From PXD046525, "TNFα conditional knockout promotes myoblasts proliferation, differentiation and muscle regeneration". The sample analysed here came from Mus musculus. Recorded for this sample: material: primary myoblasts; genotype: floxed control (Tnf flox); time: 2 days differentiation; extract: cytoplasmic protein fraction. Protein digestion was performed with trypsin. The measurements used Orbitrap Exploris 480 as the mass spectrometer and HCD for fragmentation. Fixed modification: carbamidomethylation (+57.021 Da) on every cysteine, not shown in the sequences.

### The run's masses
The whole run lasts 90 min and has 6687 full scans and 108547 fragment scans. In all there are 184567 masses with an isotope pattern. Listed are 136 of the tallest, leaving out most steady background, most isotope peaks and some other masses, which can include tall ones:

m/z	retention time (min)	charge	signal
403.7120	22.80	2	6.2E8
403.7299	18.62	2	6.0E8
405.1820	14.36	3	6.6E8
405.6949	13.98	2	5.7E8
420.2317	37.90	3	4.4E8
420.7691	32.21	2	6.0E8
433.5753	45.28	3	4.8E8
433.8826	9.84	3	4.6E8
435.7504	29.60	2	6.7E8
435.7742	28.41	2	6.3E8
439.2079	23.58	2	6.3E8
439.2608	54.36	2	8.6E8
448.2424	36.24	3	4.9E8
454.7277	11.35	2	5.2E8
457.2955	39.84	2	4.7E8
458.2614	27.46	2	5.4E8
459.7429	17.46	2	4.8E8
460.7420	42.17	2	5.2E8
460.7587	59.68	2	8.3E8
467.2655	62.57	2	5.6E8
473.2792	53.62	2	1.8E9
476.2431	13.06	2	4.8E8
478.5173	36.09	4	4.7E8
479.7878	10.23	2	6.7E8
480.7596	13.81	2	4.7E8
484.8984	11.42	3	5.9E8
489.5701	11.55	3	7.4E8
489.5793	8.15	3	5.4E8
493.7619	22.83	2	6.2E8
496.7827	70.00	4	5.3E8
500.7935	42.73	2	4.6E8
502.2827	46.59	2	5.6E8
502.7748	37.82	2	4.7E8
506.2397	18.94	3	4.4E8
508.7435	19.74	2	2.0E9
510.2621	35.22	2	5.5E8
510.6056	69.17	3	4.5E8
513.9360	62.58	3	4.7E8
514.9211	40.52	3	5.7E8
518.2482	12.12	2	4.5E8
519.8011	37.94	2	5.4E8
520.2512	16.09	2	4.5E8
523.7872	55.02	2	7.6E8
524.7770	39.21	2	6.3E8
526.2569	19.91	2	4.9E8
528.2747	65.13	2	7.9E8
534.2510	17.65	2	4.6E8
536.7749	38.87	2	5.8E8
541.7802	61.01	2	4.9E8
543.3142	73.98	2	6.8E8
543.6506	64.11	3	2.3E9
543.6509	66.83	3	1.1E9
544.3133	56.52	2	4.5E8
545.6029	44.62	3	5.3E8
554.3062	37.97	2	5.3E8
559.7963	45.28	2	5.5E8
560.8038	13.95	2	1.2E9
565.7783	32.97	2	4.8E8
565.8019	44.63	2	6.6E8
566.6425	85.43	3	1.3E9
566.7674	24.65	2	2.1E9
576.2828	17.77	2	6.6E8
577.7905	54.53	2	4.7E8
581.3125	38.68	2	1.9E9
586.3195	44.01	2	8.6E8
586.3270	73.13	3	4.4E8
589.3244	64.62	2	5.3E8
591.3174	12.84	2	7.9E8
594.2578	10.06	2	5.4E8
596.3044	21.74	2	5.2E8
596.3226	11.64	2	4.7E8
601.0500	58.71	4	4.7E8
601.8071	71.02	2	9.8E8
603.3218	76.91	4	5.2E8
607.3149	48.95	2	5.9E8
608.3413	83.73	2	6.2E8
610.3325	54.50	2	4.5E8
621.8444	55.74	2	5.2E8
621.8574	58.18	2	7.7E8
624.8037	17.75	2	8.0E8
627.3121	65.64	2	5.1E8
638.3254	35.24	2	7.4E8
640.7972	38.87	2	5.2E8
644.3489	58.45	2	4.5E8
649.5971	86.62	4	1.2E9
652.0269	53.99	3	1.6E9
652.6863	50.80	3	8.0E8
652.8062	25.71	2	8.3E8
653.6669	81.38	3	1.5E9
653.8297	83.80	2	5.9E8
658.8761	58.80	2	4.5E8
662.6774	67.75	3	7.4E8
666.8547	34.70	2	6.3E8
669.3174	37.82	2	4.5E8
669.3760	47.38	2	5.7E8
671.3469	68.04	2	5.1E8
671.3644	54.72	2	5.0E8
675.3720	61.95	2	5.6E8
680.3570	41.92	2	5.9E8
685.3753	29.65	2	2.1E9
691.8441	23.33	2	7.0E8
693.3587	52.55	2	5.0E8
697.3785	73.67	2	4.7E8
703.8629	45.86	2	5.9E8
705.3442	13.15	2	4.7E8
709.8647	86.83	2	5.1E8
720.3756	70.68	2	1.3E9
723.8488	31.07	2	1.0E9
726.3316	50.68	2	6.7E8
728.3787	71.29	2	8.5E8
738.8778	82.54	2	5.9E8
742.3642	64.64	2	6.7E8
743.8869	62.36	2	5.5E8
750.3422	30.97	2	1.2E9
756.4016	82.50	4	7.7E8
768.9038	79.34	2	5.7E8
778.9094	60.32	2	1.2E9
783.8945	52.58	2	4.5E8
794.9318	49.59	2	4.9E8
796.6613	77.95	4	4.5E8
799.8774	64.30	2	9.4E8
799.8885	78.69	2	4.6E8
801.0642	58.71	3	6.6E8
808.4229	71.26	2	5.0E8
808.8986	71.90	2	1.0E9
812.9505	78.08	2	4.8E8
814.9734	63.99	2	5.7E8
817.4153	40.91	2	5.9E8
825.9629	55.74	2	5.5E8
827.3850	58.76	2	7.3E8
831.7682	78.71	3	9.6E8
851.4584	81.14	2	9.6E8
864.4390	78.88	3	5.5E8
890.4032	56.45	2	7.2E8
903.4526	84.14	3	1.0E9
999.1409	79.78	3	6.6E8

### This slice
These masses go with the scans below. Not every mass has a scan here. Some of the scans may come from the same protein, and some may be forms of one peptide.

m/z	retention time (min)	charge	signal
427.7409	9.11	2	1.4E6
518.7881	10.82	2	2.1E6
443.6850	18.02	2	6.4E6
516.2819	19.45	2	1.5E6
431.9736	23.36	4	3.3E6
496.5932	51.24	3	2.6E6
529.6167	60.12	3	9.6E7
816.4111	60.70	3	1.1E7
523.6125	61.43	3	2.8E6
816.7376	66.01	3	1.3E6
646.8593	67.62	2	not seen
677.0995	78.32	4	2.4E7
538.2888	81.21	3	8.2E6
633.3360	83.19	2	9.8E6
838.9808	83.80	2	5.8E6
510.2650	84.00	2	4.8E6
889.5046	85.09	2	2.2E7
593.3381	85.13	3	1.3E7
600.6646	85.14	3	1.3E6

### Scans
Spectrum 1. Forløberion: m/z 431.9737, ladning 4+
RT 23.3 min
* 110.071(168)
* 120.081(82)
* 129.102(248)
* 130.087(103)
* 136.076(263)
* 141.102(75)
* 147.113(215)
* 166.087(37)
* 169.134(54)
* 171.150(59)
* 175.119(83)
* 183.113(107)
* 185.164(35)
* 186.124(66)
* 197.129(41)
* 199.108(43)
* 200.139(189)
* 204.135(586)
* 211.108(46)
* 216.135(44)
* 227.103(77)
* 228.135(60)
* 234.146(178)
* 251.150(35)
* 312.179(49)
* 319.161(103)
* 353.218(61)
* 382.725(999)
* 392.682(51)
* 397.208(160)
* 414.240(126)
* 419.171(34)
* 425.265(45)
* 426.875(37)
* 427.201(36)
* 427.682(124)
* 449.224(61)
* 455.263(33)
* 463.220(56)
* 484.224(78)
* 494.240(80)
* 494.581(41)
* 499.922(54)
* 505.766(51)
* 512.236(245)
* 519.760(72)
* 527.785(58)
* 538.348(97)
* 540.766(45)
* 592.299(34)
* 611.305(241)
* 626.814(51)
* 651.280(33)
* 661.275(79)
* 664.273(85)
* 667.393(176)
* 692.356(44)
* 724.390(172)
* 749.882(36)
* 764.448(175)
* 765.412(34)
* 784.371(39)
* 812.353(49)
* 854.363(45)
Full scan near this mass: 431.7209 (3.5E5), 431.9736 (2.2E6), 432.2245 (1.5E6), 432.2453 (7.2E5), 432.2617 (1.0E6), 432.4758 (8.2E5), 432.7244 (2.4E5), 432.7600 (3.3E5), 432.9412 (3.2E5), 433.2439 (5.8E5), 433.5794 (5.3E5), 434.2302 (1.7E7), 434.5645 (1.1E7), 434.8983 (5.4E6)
Peptide call: NLNTNHGHILVDYSK (high, 99%)
Labelled peaks: 110.071 -> imm(H); 129.102 -> y1-H2O; 130.087 -> y1-NH3; 136.076 -> imm(Y); 147.113 -> y1; 199.108 -> y3²⁺; 200.139 -> a2; 211.108 -> b2-NH3; 216.135 -> y2-H2O; 228.135 -> b2; 234.146 -> y2; 397.208 -> y3; 499.922 -> y13³⁺; 512.236 -> y4; 611.305 -> y5; 692.356 -> y12²⁺; 724.390 -> y6

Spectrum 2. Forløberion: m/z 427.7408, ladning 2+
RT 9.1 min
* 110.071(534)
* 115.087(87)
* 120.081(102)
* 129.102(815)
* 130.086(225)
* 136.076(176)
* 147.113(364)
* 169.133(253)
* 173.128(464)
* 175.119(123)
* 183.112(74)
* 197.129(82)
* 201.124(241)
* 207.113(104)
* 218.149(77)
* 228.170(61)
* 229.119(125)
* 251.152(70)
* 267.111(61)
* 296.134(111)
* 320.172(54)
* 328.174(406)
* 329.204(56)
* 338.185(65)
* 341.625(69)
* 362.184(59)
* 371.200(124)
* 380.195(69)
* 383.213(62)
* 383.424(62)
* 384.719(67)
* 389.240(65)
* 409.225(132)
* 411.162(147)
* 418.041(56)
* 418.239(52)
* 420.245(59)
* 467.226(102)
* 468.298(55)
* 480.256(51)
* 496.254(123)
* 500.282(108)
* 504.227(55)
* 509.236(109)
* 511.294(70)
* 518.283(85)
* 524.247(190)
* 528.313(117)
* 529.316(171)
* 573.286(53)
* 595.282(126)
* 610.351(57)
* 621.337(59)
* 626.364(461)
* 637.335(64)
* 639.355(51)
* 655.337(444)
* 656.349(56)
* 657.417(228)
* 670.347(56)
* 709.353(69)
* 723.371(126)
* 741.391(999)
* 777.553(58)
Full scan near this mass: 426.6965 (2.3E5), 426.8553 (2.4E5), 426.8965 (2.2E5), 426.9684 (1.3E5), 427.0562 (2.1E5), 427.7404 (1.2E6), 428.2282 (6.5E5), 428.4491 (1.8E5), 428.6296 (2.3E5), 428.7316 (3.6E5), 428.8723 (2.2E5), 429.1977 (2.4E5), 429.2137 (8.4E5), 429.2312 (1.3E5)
Peptide call: IDGTHIAK (high, 99%)
Labelled peaks: 110.071 -> imm(H); 129.102 -> y1-H2O; 130.086 -> y1-NH3; 147.113 -> y1; 201.124 -> a2; 218.149 -> y2; 229.119 -> b2; 296.134 -> internal GTH; 371.200 -> y7²⁺; 411.162 -> internal DGTH; 468.298 -> y4; 496.254 -> a5; 524.247 -> b5; 626.364 -> y6; 637.335 -> b6; 723.371 -> y7-H2O; 741.391 -> y7

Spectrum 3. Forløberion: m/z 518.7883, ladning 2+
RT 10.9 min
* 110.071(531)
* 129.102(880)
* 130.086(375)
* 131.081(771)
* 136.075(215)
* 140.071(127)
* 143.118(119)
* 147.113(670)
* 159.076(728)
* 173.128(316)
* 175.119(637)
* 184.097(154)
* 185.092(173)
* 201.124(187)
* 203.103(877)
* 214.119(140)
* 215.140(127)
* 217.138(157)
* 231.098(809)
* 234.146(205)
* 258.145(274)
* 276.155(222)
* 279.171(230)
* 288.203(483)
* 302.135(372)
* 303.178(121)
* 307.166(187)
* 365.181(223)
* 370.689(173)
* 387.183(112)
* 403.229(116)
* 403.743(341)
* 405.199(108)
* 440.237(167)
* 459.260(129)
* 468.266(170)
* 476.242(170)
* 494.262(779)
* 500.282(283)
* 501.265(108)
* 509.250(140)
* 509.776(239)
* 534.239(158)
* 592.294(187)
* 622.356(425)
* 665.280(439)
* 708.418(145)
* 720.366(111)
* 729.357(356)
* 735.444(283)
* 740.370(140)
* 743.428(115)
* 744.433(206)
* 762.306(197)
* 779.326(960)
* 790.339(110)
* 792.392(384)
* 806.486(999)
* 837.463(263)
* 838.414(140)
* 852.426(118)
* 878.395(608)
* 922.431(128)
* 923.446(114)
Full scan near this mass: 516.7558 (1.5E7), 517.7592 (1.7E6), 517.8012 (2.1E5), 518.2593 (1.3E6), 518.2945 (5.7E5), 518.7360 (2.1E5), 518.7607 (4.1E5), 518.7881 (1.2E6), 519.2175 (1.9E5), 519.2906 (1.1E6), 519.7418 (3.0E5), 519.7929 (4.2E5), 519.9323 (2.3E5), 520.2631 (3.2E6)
Peptide call: TEALKPYSK (high, 99%)
Labelled peaks: 129.102 -> y1-H2O; 130.086 -> y1-NH3; 136.075 -> imm(Y); 147.113 -> y1; 203.103 -> a2; 231.098 -> b2; 234.146 -> y2; 302.135 -> b3; 403.743 -> y7²⁺; 459.260 -> y8-H2O²⁺; 468.266 -> y8²⁺; 494.262 -> y4; 622.356 -> y5; 735.444 -> y6; 806.486 -> y7

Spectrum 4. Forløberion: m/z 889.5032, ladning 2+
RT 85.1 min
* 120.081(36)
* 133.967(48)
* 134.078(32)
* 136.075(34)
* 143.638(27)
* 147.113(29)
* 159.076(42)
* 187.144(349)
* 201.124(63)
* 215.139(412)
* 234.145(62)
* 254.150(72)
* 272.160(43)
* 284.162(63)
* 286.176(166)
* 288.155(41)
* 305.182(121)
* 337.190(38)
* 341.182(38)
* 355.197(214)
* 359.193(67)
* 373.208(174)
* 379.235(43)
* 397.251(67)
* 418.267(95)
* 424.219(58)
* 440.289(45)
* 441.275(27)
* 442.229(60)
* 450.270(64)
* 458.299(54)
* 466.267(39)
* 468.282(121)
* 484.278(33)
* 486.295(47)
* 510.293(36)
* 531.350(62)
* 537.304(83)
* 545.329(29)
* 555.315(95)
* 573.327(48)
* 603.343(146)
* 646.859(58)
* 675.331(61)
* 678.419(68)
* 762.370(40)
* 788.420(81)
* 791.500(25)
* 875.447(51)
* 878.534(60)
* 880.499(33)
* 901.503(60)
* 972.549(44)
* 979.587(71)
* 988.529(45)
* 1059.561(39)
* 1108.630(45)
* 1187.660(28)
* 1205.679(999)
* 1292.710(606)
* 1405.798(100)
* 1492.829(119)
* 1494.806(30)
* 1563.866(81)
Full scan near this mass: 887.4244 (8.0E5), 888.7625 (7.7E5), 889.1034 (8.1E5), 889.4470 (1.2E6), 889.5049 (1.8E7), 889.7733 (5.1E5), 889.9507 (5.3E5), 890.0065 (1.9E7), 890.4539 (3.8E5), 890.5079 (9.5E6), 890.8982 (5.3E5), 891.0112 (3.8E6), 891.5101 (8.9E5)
Peptide call: TLASLSPETSLFIIASK (high, 99%)
Labelled peaks: 120.081 -> imm(F); 147.113 -> y1; 159.076 -> internal AS; 187.144 -> a2; 201.124 -> internal SL; 215.139 -> b2; 234.145 -> y2; 254.150 -> internal LAS-H2O; 272.160 -> internal LAS; 286.176 -> b3; 288.155 -> y3-NH3; 305.182 -> y3; 355.197 -> b4-H2O; 359.193 -> internal ASLS; 373.208 -> b4; 418.267 -> y4; 458.299 -> a5; 468.282 -> b5-H2O; 486.295 -> b5; 531.350 -> y5; 545.329 -> a6; 555.315 -> b6-H2O; 573.327 -> b6; 603.343 -> y11²⁺; 646.859 -> y12²⁺; 675.331 -> internal PETSLF; 678.419 -> y6; 791.500 -> y7; 878.534 -> y8; 880.499 -> p-H2O²⁺; 979.587 -> y9; 1108.630 -> y10; 1187.660 -> y11-H2O; 1205.679 -> y11; 1292.710 -> y12; 1405.798 -> y13; 1492.829 -> y14; 1563.866 -> y15

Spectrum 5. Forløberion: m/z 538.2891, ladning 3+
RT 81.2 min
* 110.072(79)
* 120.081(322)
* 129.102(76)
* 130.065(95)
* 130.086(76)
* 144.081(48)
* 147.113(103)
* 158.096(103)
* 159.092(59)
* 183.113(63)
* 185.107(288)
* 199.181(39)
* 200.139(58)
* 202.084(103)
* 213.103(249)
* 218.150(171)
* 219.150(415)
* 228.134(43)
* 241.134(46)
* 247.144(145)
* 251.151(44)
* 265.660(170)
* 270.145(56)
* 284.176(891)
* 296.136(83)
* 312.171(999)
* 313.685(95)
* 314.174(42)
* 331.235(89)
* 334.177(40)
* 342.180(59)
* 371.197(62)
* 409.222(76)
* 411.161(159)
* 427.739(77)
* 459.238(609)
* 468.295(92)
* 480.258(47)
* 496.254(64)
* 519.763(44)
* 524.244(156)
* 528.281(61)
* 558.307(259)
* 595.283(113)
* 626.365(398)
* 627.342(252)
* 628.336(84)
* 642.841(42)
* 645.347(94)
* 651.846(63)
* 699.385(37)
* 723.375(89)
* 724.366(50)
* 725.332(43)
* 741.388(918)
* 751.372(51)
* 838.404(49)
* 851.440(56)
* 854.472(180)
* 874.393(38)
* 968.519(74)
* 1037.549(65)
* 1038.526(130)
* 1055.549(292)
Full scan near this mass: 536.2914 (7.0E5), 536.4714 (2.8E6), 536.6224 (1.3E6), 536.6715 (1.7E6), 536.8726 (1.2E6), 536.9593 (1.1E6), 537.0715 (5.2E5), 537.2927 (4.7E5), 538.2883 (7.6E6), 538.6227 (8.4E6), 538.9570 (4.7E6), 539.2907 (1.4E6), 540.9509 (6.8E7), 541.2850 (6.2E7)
Against scan 2, this peptide measures about 758.38 Da heavier. The peaks in common include that scan's y1, y2, y4, y6, y7 and y7²⁺.
Peptide call: (+26)-VWFVSNIDGTHIAK (fairly high, 90%)
Labelled peaks: 110.072 -> imm(H); 120.081 -> imm(F); 129.102 -> y1-H2O; 130.086 -> y1-NH3; 147.113 -> y1; 159.092 -> imm(W); 200.139 -> y2-H2O; 202.084 -> internal SN; 218.150 -> y2; 219.150 -> internal FV-CO; 228.134 -> internal NI; 247.144 -> internal FV; 251.151 -> internal HI; 284.176 -> a2; 296.136 -> internal GTH; 312.171 -> b2; 313.685 -> y6²⁺; 331.235 -> y3; 334.177 -> internal FVS; 371.197 -> y7²⁺; 409.222 -> internal GTHI; 411.161 -> internal DGTH; 427.739 -> y8²⁺; 459.238 -> b3; 468.295 -> y4; 519.763 -> y10-NH3²⁺; 528.281 -> y10²⁺; 558.307 -> b4; 626.365 -> y6; 642.841 -> y12-NH3²⁺; 645.347 -> b5; 723.375 -> y7-H2O; 724.366 -> y7-NH3; 741.388 -> y7; 854.472 -> y8; 968.519 -> y9; 1037.549 -> y10-H2O; 1038.526 -> y10-NH3; 1055.549 -> y10

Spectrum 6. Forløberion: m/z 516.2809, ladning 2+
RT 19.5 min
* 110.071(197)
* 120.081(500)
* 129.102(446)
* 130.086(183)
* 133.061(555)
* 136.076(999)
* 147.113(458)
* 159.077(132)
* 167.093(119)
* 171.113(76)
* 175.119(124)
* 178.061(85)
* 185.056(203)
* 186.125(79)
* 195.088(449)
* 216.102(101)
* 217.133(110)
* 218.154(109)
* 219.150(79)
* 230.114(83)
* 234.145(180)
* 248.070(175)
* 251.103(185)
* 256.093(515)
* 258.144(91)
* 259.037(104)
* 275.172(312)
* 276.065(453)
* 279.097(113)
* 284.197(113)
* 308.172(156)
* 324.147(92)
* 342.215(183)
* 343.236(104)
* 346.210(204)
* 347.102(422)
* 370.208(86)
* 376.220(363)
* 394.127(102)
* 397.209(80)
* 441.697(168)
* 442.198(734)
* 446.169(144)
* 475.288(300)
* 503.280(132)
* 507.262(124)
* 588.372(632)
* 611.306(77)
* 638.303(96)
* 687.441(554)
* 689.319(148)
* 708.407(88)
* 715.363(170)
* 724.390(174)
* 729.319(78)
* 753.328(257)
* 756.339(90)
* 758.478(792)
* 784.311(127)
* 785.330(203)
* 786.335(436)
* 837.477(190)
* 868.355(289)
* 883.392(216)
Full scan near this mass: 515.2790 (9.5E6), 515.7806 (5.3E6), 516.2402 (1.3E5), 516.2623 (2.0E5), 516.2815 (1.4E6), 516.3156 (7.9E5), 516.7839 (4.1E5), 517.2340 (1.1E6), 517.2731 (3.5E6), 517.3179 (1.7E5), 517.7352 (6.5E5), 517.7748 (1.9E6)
Against scan 1, this peptide measures about 693.32 Da lighter. Shared peaks include scan 1's y1, y2, y3, y5 and y6.
Peptide call: GHILVDYSK (high, 99%)
Labelled peaks: 110.071 -> imm(H); 129.102 -> y1-H2O; 130.086 -> y1-NH3; 136.076 -> imm(Y); 147.113 -> y1; 167.093 -> a2; 195.088 -> b2; 234.145 -> y2; 308.172 -> b3; 397.209 -> y3; 611.306 -> y5; 724.390 -> y6; 837.477 -> y7

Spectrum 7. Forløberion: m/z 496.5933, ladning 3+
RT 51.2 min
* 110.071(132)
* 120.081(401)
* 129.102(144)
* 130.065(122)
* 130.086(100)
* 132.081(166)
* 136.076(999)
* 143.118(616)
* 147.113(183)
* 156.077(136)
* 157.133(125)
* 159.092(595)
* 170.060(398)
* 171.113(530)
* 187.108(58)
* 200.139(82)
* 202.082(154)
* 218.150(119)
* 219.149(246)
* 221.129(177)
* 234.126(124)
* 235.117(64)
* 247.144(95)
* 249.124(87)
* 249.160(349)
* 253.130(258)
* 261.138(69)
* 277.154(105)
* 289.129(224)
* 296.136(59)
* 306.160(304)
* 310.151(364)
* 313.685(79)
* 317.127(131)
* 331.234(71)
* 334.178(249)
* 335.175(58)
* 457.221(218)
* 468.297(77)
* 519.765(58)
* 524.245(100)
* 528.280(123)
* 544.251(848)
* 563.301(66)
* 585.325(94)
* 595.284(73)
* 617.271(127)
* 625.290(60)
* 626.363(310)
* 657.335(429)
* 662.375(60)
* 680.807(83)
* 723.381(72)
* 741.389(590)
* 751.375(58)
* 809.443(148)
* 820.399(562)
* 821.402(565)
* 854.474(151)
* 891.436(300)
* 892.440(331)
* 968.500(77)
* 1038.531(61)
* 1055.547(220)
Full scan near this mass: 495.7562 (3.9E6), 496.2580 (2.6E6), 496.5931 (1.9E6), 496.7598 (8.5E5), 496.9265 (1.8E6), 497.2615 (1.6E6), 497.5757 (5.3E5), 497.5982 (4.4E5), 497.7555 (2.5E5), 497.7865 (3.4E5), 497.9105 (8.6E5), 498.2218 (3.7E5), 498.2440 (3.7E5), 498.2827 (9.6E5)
Relative to scan 2, the neutral mass is about 633.29 Da heavier. The peaks in common include scan 2's y1, y2, y4, y6 and y7.
Peptide call: WFVSNIDGTHIAK (high, 99%)
Labelled peaks: 110.071 -> imm(H); 120.081 -> imm(F); 129.102 -> y1-H2O; 130.086 -> y1-NH3; 147.113 -> y1; 159.092 -> imm(W); 200.139 -> y2-H2O; 218.150 -> y2; 296.136 -> internal GTH; 306.160 -> a2; 313.685 -> y6²⁺; 331.234 -> y3; 334.178 -> internal FVS; 468.297 -> y4; 519.765 -> y10-NH3²⁺; 528.280 -> y10²⁺; 617.271 -> b5-NH3; 626.363 -> y6; 723.381 -> y7-H2O; 741.389 -> y7; 854.474 -> y8; 1038.531 -> y10-NH3; 1055.547 -> y10

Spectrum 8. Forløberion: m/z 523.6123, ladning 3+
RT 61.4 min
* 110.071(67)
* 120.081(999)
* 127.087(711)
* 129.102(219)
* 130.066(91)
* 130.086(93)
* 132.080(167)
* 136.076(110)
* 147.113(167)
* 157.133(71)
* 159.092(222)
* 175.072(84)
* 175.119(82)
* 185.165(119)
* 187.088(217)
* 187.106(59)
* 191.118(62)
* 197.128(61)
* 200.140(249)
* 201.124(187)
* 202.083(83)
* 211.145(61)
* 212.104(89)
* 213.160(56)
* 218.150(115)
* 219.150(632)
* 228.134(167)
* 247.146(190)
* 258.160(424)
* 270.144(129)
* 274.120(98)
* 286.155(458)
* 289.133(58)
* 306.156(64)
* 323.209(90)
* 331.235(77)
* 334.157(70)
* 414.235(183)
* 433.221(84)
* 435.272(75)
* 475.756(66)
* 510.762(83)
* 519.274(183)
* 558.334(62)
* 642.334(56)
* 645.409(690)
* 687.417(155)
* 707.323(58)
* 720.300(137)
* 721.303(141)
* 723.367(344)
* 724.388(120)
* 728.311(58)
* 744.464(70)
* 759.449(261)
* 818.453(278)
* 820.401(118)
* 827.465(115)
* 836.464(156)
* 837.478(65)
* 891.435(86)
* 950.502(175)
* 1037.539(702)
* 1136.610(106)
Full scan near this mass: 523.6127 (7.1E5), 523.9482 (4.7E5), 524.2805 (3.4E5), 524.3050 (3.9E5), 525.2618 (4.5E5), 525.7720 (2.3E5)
Relative to scan 5, this peptide measures about 44.03 Da lighter. Shared peaks include scan 5's y1, y2 and y3.
Peptide call: VWFVSNIDGT(-h2o)HIAK (low, 55%) / VWFVSNID(-h2o)GTHIAK (very low, 30%)
Too few site-determining ions to place the modification firmly.
Labelled peaks under the best match: 110.071 -> imm(H); 120.081 -> imm(F); 129.102 -> y1-H2O; 130.086 -> y1-NH3; 147.113 -> y1; 159.092 -> imm(W); 187.106 -> internal VS; 200.140 -> y2-H2O; 201.124 -> y2-NH3; 202.083 -> internal SN; 218.150 -> y2; 219.150 -> internal FV-CO; 228.134 -> internal NI; 247.146 -> internal FV; 258.160 -> a2; 286.155 -> b2; 331.235 -> y3; 334.157 -> internal WF; 414.235 -> internal VSNI; 433.221 -> b3; 475.756 -> y9²⁺; 510.762 -> y10-NH3²⁺; 519.274 -> y10²⁺; 642.334 -> y12²⁺; 818.453 -> y8-H2O; 836.464 -> y8; 950.502 -> y9; 1037.539 -> y10; 1136.610 -> y11

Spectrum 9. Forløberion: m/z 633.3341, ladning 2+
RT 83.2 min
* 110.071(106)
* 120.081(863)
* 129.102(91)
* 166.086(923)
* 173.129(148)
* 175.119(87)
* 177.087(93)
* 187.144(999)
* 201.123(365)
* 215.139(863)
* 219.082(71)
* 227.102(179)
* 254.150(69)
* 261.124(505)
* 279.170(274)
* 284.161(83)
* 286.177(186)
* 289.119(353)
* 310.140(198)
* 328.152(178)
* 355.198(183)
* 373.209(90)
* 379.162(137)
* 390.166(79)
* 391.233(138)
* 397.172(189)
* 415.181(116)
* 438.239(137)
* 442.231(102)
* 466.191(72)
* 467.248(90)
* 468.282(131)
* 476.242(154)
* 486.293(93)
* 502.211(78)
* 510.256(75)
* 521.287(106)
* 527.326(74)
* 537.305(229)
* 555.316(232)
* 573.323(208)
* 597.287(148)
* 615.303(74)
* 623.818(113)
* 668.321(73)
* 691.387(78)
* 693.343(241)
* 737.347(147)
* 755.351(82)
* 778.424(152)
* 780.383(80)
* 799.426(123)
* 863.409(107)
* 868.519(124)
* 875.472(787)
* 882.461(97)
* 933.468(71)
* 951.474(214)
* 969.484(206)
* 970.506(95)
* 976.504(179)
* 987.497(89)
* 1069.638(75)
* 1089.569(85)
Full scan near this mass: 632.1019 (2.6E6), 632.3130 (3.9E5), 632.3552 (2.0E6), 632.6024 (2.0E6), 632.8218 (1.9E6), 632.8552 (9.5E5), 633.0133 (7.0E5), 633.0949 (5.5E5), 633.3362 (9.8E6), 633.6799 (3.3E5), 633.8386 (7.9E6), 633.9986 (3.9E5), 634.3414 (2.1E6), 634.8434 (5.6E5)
Compared with scan 4, the neutral mass is about 512.34 Da lighter. The peaks in common include scan 4's b2, b3, b4, b5 and b6. Shifted by that mass: scan 4's y6 to 166.086 (y1 here), y7 to 279.170 (y2 here), y9 to 467.248 (y4 here), y11 to 693.343 (y6 here), y12 to 780.383 (y7 here).
Peptide call: TLASLSPETSLF (high, 99%)
Labelled peaks: 120.081 -> imm(F); 166.086 -> y1; 173.129 -> internal SL-CO; 187.144 -> a2; 201.123 -> internal SL; 215.139 -> b2; 227.102 -> internal PE; 279.170 -> y2; 286.177 -> b3; 310.140 -> internal PET-H2O; 328.152 -> internal PET; 355.198 -> b4-H2O; 373.209 -> b4; 415.181 -> internal SPET; 467.248 -> y4; 468.282 -> b5-H2O; 486.293 -> b5; 555.316 -> b6-H2O; 573.323 -> b6; 693.343 -> y6; 780.383 -> y7; 799.426 -> b8; 882.461 -> b9-H2O; 969.484 -> b10-H2O; 987.497 -> b10

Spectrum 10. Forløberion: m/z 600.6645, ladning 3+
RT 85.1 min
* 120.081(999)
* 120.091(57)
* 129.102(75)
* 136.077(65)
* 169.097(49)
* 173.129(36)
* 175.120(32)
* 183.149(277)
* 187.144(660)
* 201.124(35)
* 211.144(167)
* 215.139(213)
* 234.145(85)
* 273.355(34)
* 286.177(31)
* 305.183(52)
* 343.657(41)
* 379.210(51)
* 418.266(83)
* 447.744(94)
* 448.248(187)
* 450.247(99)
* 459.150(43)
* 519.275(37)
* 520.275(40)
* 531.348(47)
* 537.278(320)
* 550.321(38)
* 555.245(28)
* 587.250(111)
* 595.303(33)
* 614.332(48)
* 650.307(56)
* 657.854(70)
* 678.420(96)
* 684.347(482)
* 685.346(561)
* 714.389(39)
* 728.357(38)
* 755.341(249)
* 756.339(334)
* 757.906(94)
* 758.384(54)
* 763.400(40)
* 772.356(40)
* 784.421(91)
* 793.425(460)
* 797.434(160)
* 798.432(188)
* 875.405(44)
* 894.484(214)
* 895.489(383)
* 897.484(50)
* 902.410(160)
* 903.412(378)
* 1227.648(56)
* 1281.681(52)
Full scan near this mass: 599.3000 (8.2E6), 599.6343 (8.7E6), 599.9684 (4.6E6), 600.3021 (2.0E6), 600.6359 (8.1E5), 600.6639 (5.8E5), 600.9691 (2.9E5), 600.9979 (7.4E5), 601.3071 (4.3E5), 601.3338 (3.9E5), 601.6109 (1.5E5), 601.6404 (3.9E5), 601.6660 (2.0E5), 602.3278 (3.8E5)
Against scan 4, the neutral mass is about 21.98 Da heavier. The peaks in common include scan 4's b2, b3, y2, y3, y4, y5 and y6. Moved by the same mass, divided by the ion's charge: scan 4's y11 to 1227.648, y11²⁺ to 614.332, y12²⁺ to 657.854.
Peptide call: TLASLSPETSLFIIASK + a sodium ion in place of a proton (+21.982 Da) (site open) (fairly high, 90%)
Labelled peaks: 120.081 -> imm(F); 129.102 -> y1-H2O; 187.144 -> a2; 201.124 -> y4-NH3²⁺; 215.139 -> b2; 234.145 -> y2; 286.177 -> b3; 305.183 -> y3; 418.266 -> y4; 531.348 -> y5; 614.332 -> y11²⁺; 657.854 -> y12²⁺; 678.420 -> y6; 714.389 -> y13²⁺; 757.906 -> y14²⁺; 784.421 -> y15-H2O²⁺; 793.425 -> y15²⁺; 1227.648 -> y11

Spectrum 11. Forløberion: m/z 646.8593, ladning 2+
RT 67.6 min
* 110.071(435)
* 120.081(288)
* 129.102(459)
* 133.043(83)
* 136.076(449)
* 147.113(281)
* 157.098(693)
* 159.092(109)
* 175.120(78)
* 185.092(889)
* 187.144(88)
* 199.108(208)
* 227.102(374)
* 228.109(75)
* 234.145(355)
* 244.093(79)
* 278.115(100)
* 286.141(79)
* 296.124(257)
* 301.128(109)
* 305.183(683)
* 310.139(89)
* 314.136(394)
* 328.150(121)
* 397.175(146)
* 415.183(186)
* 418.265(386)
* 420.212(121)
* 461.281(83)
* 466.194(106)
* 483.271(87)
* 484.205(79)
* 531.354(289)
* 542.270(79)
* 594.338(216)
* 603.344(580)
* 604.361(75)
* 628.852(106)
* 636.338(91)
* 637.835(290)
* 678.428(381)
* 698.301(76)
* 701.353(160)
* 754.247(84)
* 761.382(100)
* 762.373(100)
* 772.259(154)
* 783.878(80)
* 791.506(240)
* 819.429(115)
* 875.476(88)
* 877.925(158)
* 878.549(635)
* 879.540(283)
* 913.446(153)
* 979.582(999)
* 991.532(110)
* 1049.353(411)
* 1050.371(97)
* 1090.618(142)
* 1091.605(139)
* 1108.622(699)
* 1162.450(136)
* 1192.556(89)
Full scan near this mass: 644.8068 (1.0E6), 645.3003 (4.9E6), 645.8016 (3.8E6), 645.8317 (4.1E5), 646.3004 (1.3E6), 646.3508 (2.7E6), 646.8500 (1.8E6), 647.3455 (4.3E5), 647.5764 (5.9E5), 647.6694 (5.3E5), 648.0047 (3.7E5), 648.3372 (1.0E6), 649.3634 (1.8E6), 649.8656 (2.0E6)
Against scan 4, the neutral mass is about 485.29 Da lighter. Recurring here: that scan's y4, y5, y6, y7, y8, y9, y10 and y11²⁺.
Peptide call: SPETSLFIIASK (high, 99%)
Labelled peaks: 120.081 -> imm(F); 129.102 -> y1-H2O; 147.113 -> y1; 157.098 -> a2; 185.092 -> b2; 199.108 -> internal PE-CO; 227.102 -> internal PE; 234.145 -> y2; 286.141 -> a3; 296.124 -> b3-H2O; 305.183 -> y3; 310.139 -> internal PET-H2O; 314.136 -> b3; 328.150 -> internal PET; 397.175 -> b4-H2O; 415.183 -> b4; 418.265 -> y4; 484.205 -> b5-H2O; 531.354 -> y5; 594.338 -> y11-H2O²⁺; 603.344 -> y11²⁺; 678.428 -> y6; 762.373 -> b7; 791.506 -> y7; 878.549 -> y8; 979.582 -> y9; 1090.618 -> y10-H2O; 1091.605 -> y10-NH3; 1108.622 -> y10

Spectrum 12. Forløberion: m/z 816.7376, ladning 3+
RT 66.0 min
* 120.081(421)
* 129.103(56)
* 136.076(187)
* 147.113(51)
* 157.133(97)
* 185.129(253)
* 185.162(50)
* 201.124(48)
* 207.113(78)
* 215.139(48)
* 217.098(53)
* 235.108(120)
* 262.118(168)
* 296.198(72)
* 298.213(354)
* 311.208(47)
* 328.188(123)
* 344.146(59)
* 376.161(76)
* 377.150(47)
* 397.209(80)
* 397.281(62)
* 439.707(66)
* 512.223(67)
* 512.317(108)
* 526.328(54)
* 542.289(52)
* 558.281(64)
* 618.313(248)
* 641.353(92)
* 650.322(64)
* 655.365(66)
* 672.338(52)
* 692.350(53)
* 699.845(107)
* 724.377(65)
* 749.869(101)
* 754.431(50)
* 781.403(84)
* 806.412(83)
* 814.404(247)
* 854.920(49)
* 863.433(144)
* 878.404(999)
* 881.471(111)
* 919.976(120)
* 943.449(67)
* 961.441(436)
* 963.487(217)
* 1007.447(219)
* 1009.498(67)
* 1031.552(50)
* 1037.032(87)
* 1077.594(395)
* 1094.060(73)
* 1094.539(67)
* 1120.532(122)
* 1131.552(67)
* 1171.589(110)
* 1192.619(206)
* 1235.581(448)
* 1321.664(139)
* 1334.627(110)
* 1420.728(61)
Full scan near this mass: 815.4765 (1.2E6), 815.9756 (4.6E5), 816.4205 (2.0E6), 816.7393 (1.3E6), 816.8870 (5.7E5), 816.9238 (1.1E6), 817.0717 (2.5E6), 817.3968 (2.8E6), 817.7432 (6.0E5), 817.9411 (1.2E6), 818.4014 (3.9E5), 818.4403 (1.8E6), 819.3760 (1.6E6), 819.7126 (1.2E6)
Against scan 1, this peptide measures about 723.33 Da heavier. The peaks in common include scan 1's y1, y3 and y12²⁺.
Peptide call: FNNFSLNLN(deam)TNHGHILVDYSK (medium, 80%) / FNNFSLNLNTN(deam)HGHILVDYSK (very low, 15%)
Too few site-determining ions to place the modification firmly.
Labelled peaks under the best match: 120.081 -> imm(F); 129.103 -> y1-H2O; 136.076 -> imm(Y); 147.113 -> y1; 262.118 -> b2; 328.188 -> internal LVD; 376.161 -> b3; 397.209 -> y3; 692.350 -> y12²⁺; 749.869 -> y13²⁺; 806.412 -> y14²⁺; 854.920 -> y15-NH3²⁺; 863.433 -> y15²⁺; 919.976 -> y16²⁺; 963.487 -> y17²⁺; 1031.552 -> y9; 1037.032 -> y18²⁺

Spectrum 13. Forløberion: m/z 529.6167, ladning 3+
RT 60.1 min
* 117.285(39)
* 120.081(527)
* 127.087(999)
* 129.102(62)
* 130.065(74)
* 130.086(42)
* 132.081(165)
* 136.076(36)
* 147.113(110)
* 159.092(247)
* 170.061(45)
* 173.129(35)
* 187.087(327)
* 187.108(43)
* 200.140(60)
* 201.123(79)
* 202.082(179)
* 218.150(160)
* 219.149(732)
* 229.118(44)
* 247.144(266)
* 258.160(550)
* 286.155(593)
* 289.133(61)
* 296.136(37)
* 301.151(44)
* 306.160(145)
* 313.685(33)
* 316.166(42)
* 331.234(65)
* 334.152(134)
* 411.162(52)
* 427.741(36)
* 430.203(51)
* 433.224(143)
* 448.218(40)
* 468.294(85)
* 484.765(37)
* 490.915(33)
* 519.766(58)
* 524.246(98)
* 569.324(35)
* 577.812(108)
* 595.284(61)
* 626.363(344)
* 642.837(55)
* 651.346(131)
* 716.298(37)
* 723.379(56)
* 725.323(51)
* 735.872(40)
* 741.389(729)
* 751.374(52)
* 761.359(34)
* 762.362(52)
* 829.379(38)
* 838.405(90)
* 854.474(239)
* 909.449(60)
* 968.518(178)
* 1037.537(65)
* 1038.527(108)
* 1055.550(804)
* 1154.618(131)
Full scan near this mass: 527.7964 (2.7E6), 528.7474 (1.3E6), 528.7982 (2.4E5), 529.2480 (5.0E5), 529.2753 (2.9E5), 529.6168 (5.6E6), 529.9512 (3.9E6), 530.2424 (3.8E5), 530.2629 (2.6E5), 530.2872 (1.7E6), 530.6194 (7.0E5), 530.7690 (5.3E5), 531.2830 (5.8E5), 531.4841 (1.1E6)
Relative to scan 5, this peptide measures about 26.02 Da lighter. The peaks in common include that scan's y4, y6, y6²⁺, y7, y8, y8²⁺, y9 and y10. Moved by the same mass: scan 5's b2 to 286.155, b3 to 433.224.
Peptide call: VWFVSNIDGTHIAK (high, 99%)
Labelled peaks: 120.081 -> imm(F); 129.102 -> y1-H2O; 130.086 -> y1-NH3; 147.113 -> y1; 159.092 -> imm(W); 187.108 -> internal VS; 200.140 -> y2-H2O; 201.123 -> y2-NH3; 202.082 -> internal SN; 218.150 -> y2; 219.149 -> internal FV-CO; 229.118 -> internal ID; 247.144 -> internal FV; 258.160 -> a2; 286.155 -> b2; 296.136 -> internal GTH; 301.151 -> internal VSN; 313.685 -> y6²⁺; 331.234 -> y3; 411.162 -> internal DGTH; 427.741 -> y8²⁺; 433.224 -> b3; 448.218 -> internal FVSN; 468.294 -> y4; 484.765 -> y9²⁺; 519.766 -> y10-NH3²⁺; 577.812 -> y11²⁺; 626.363 -> y6; 642.837 -> y12-NH3²⁺; 651.346 -> y12²⁺; 723.379 -> y7-H2O; 735.872 -> y13-NH3²⁺; 741.389 -> y7; 854.474 -> y8; 968.518 -> y9; 1037.537 -> y10-H2O; 1038.527 -> y10-NH3; 1055.550 -> y10; 1154.618 -> y11

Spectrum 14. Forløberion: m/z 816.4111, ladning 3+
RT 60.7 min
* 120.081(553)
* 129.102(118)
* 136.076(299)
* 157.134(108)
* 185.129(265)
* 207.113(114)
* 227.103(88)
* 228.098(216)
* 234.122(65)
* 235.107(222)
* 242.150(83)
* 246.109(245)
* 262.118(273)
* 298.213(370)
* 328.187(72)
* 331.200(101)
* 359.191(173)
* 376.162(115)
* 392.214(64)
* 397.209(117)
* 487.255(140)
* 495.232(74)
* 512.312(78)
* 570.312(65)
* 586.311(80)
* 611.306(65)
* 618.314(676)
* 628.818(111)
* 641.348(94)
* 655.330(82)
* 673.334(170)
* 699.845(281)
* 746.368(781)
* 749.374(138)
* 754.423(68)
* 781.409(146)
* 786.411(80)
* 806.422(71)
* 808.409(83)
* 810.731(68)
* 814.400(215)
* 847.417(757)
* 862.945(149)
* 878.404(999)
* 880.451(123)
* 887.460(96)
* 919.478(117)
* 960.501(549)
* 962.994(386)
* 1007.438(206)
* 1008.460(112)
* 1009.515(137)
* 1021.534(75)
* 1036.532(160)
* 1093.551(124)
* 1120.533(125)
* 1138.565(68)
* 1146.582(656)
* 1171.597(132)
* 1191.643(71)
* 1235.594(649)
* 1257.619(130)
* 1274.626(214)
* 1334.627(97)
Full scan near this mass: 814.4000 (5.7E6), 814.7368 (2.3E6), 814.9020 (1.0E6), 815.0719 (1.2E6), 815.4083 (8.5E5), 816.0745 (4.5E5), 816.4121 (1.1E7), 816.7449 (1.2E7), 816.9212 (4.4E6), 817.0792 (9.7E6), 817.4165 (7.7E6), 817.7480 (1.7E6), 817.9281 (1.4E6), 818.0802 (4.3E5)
Peptide call: FNNFSLNLNTNHGHILVDYSK (fairly high, 90%)
Labelled peaks: 120.081 -> imm(F); 129.102 -> y1-H2O; 136.076 -> imm(Y); 234.122 -> a2; 262.118 -> b2; 328.187 -> internal LVD; 376.162 -> b3; 397.209 -> y3; 611.306 -> y5; 749.374 -> y13²⁺; 810.731 -> p-NH3³⁺; 862.945 -> y15²⁺; 919.478 -> y16²⁺; 962.994 -> y17²⁺; 1036.532 -> y18²⁺; 1093.551 -> y19²⁺
Likely also present: SSALQWLTPEQTSGK [z=2] - 246.109 -> b3; 359.191 -> b4; 392.214 -> y4; 673.334 -> b6; 746.368 -> y7; 786.411 -> b7; 847.417 -> y8; 887.460 -> b8; 960.501 -> y9; 1146.582 -> y10

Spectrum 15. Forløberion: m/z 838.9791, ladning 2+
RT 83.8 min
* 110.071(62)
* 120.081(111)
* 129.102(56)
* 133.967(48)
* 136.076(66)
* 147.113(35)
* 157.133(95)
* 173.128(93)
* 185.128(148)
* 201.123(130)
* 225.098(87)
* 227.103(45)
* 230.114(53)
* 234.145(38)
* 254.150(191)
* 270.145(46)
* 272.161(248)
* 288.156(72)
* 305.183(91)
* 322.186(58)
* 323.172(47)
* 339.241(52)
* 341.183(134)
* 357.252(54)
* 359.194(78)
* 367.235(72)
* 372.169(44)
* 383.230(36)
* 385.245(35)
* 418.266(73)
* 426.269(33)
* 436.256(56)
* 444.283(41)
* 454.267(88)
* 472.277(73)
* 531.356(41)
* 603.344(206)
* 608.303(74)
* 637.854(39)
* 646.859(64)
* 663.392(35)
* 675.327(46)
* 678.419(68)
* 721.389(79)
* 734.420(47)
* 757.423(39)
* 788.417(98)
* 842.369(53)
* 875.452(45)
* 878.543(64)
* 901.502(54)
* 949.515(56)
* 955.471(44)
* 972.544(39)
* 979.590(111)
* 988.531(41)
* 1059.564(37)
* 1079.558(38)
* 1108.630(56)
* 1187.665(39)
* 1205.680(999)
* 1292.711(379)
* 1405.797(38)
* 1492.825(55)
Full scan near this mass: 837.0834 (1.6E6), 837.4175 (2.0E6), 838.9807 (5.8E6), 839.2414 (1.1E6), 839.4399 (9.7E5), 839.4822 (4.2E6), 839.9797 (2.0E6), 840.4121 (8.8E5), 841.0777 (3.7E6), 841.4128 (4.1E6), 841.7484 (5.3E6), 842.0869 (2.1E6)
Against scan 4, the neutral mass is about 101.05 Da lighter. Recurring here: scan 4's y9, y10, y11, y11²⁺, y12, y12²⁺, y13 and y14. Moved by the same mass: scan 4's b3 to 185.128 (b2 here), b4 to 272.161 (b3 here), b5 to 385.245 (b4 here), b6 to 472.277 (b5 here).
Peptide call: LASLSPETSLFIIASK (high, 99%)
Labelled peaks: 120.081 -> imm(F); 129.102 -> y1-H2O; 147.113 -> y1; 157.133 -> a2; 173.128 -> internal SL-CO; 185.128 -> b2; 201.123 -> internal SL; 227.103 -> internal PE; 234.145 -> y2; 254.150 -> b3-H2O; 272.161 -> b3; 288.156 -> y3-NH3; 305.183 -> y3; 357.252 -> a4; 359.194 -> internal ASLS; 367.235 -> b4-H2O; 385.245 -> b4; 418.266 -> y4; 444.283 -> a5; 454.267 -> b5-H2O; 472.277 -> b5; 531.356 -> y5; 603.344 -> y11²⁺; 637.854 -> y12-H2O²⁺; 646.859 -> y12²⁺; 678.419 -> y6; 878.543 -> y8; 979.590 -> y9; 1108.630 -> y10; 1187.665 -> y11-H2O; 1205.680 -> y11; 1292.711 -> y12; 1405.797 -> y13; 1492.825 -> y14

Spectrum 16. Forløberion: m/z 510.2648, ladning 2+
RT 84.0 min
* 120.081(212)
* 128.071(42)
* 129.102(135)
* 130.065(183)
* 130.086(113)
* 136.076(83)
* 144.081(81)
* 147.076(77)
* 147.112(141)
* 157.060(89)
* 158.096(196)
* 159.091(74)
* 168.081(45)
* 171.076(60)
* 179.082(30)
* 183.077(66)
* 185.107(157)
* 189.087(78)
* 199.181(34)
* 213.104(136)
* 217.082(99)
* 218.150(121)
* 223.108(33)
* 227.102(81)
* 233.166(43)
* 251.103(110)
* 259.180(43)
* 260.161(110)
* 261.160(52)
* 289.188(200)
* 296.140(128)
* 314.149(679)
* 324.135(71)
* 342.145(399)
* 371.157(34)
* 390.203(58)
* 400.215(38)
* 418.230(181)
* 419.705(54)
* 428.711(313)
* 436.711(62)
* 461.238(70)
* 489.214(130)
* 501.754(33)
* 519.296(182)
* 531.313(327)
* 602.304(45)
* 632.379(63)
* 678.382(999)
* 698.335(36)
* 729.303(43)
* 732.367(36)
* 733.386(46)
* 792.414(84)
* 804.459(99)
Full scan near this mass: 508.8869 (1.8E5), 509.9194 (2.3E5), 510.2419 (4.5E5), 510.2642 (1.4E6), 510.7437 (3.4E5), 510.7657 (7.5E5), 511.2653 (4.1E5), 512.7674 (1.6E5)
Peptide call: (+26)-EWFLEAAK (fairly high, 90%)
Labelled peaks: 120.081 -> imm(F); 128.071 -> a1; 129.102 -> y1-H2O; 130.086 -> y1-NH3; 147.112 -> y1; 159.091 -> imm(W); 218.150 -> y2; 233.166 -> internal FL-CO; 261.160 -> internal FL; 289.188 -> y3; 314.149 -> a2; 324.135 -> b2-H2O; 342.145 -> b2; 390.203 -> internal FLE; 418.230 -> y4; 461.238 -> internal FLEA; 489.214 -> b3; 501.754 -> p-NH3²⁺; 531.313 -> y5; 602.304 -> b4; 678.382 -> y6

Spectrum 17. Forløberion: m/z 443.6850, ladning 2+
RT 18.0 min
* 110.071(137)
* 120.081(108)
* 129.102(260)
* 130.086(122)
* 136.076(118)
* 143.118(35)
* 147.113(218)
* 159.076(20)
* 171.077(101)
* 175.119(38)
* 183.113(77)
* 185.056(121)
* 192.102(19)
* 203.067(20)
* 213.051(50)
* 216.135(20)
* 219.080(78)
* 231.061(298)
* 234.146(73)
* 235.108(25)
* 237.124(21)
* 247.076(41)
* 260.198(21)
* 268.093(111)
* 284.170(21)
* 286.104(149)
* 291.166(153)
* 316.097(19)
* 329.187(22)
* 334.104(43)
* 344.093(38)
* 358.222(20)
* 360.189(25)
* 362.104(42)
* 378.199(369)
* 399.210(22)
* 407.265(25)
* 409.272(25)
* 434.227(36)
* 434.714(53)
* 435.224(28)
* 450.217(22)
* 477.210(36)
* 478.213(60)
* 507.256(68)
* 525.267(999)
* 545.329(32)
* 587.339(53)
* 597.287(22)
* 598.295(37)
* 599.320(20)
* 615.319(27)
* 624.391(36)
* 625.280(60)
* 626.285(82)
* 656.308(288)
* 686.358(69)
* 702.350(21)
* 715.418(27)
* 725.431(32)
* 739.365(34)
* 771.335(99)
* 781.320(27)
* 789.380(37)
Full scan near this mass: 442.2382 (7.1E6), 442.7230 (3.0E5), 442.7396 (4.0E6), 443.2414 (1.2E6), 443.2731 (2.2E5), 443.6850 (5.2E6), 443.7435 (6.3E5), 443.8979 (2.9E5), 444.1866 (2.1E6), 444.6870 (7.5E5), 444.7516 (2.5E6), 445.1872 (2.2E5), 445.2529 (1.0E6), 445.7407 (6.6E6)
Peptide call: DN(deam)MFSGSK (high, 99%)
Labelled peaks: 120.081 -> imm(F); 129.102 -> y1-H2O; 130.086 -> y1-NH3; 147.113 -> y1; 203.067 -> a2; 213.051 -> b2-H2O; 216.135 -> y2-H2O; 219.080 -> internal N(deam)M-CO; 231.061 -> b2; 234.146 -> y2; 235.108 -> internal FS; 247.076 -> internal N(deam)M; 291.166 -> y3; 334.104 -> a3; 344.093 -> b3-H2O; 360.189 -> y4-H2O; 362.104 -> b3; 378.199 -> y4; 507.256 -> y5-H2O; 525.267 -> y5; 656.308 -> y6; 771.335 -> y7

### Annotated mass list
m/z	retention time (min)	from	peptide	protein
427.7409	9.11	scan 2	IDGTHIAK	Gpi
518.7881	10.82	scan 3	TEALKPYSK	Gpi
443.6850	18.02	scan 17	DN(deam)MFSGSK	Gpi
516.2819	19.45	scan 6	GHILVDYSK	Gpi
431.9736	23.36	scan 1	NLNTNHGHILVDYSK	Gpi
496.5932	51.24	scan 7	WFVSNIDGTHIAK	Gpi
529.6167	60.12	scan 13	VWFVSNIDGTHIAK	Gpi
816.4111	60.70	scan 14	FNNFSLNLNTNHGHILVDYSK	Gpi
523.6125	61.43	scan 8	VWFVSNIDGT(-h2o)HIAK (site uncertain)	Gpi
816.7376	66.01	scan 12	FNNFSLNLN(deam)TNHGHILVDYSK (site uncertain)	Gpi
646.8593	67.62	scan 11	SPETSLFIIASK	Gpi
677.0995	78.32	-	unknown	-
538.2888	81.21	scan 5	(+26)-VWFVSNIDGTHIAK	Gpi
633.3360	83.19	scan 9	TLASLSPETSLF	Gpi
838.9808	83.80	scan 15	LASLSPETSLFIIASK	Gpi
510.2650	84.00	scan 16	(+26)-EWFLEAAK	Gpi
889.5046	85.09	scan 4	TLASLSPETSLFIIASK	Gpi
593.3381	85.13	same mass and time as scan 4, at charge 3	TLASLSPETSLFIIASK	Gpi
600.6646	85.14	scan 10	TLASLSPETSLFIIASK plus a sodium ion in place of a proton (+21.982 Da), site not determined	Gpi

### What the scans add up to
- Scans 1, 2, 3, 4, 5, 6, 7, 8, 9, 10, 11, 12, 13, 14, 15, 16 and 17: 13 peptides of Glucose-6-phosphate isomerase (Gpi, P06745). These scans cover residues 37-57, 82-89, 168-176, 181-211 and 227-234 of its 558 residues.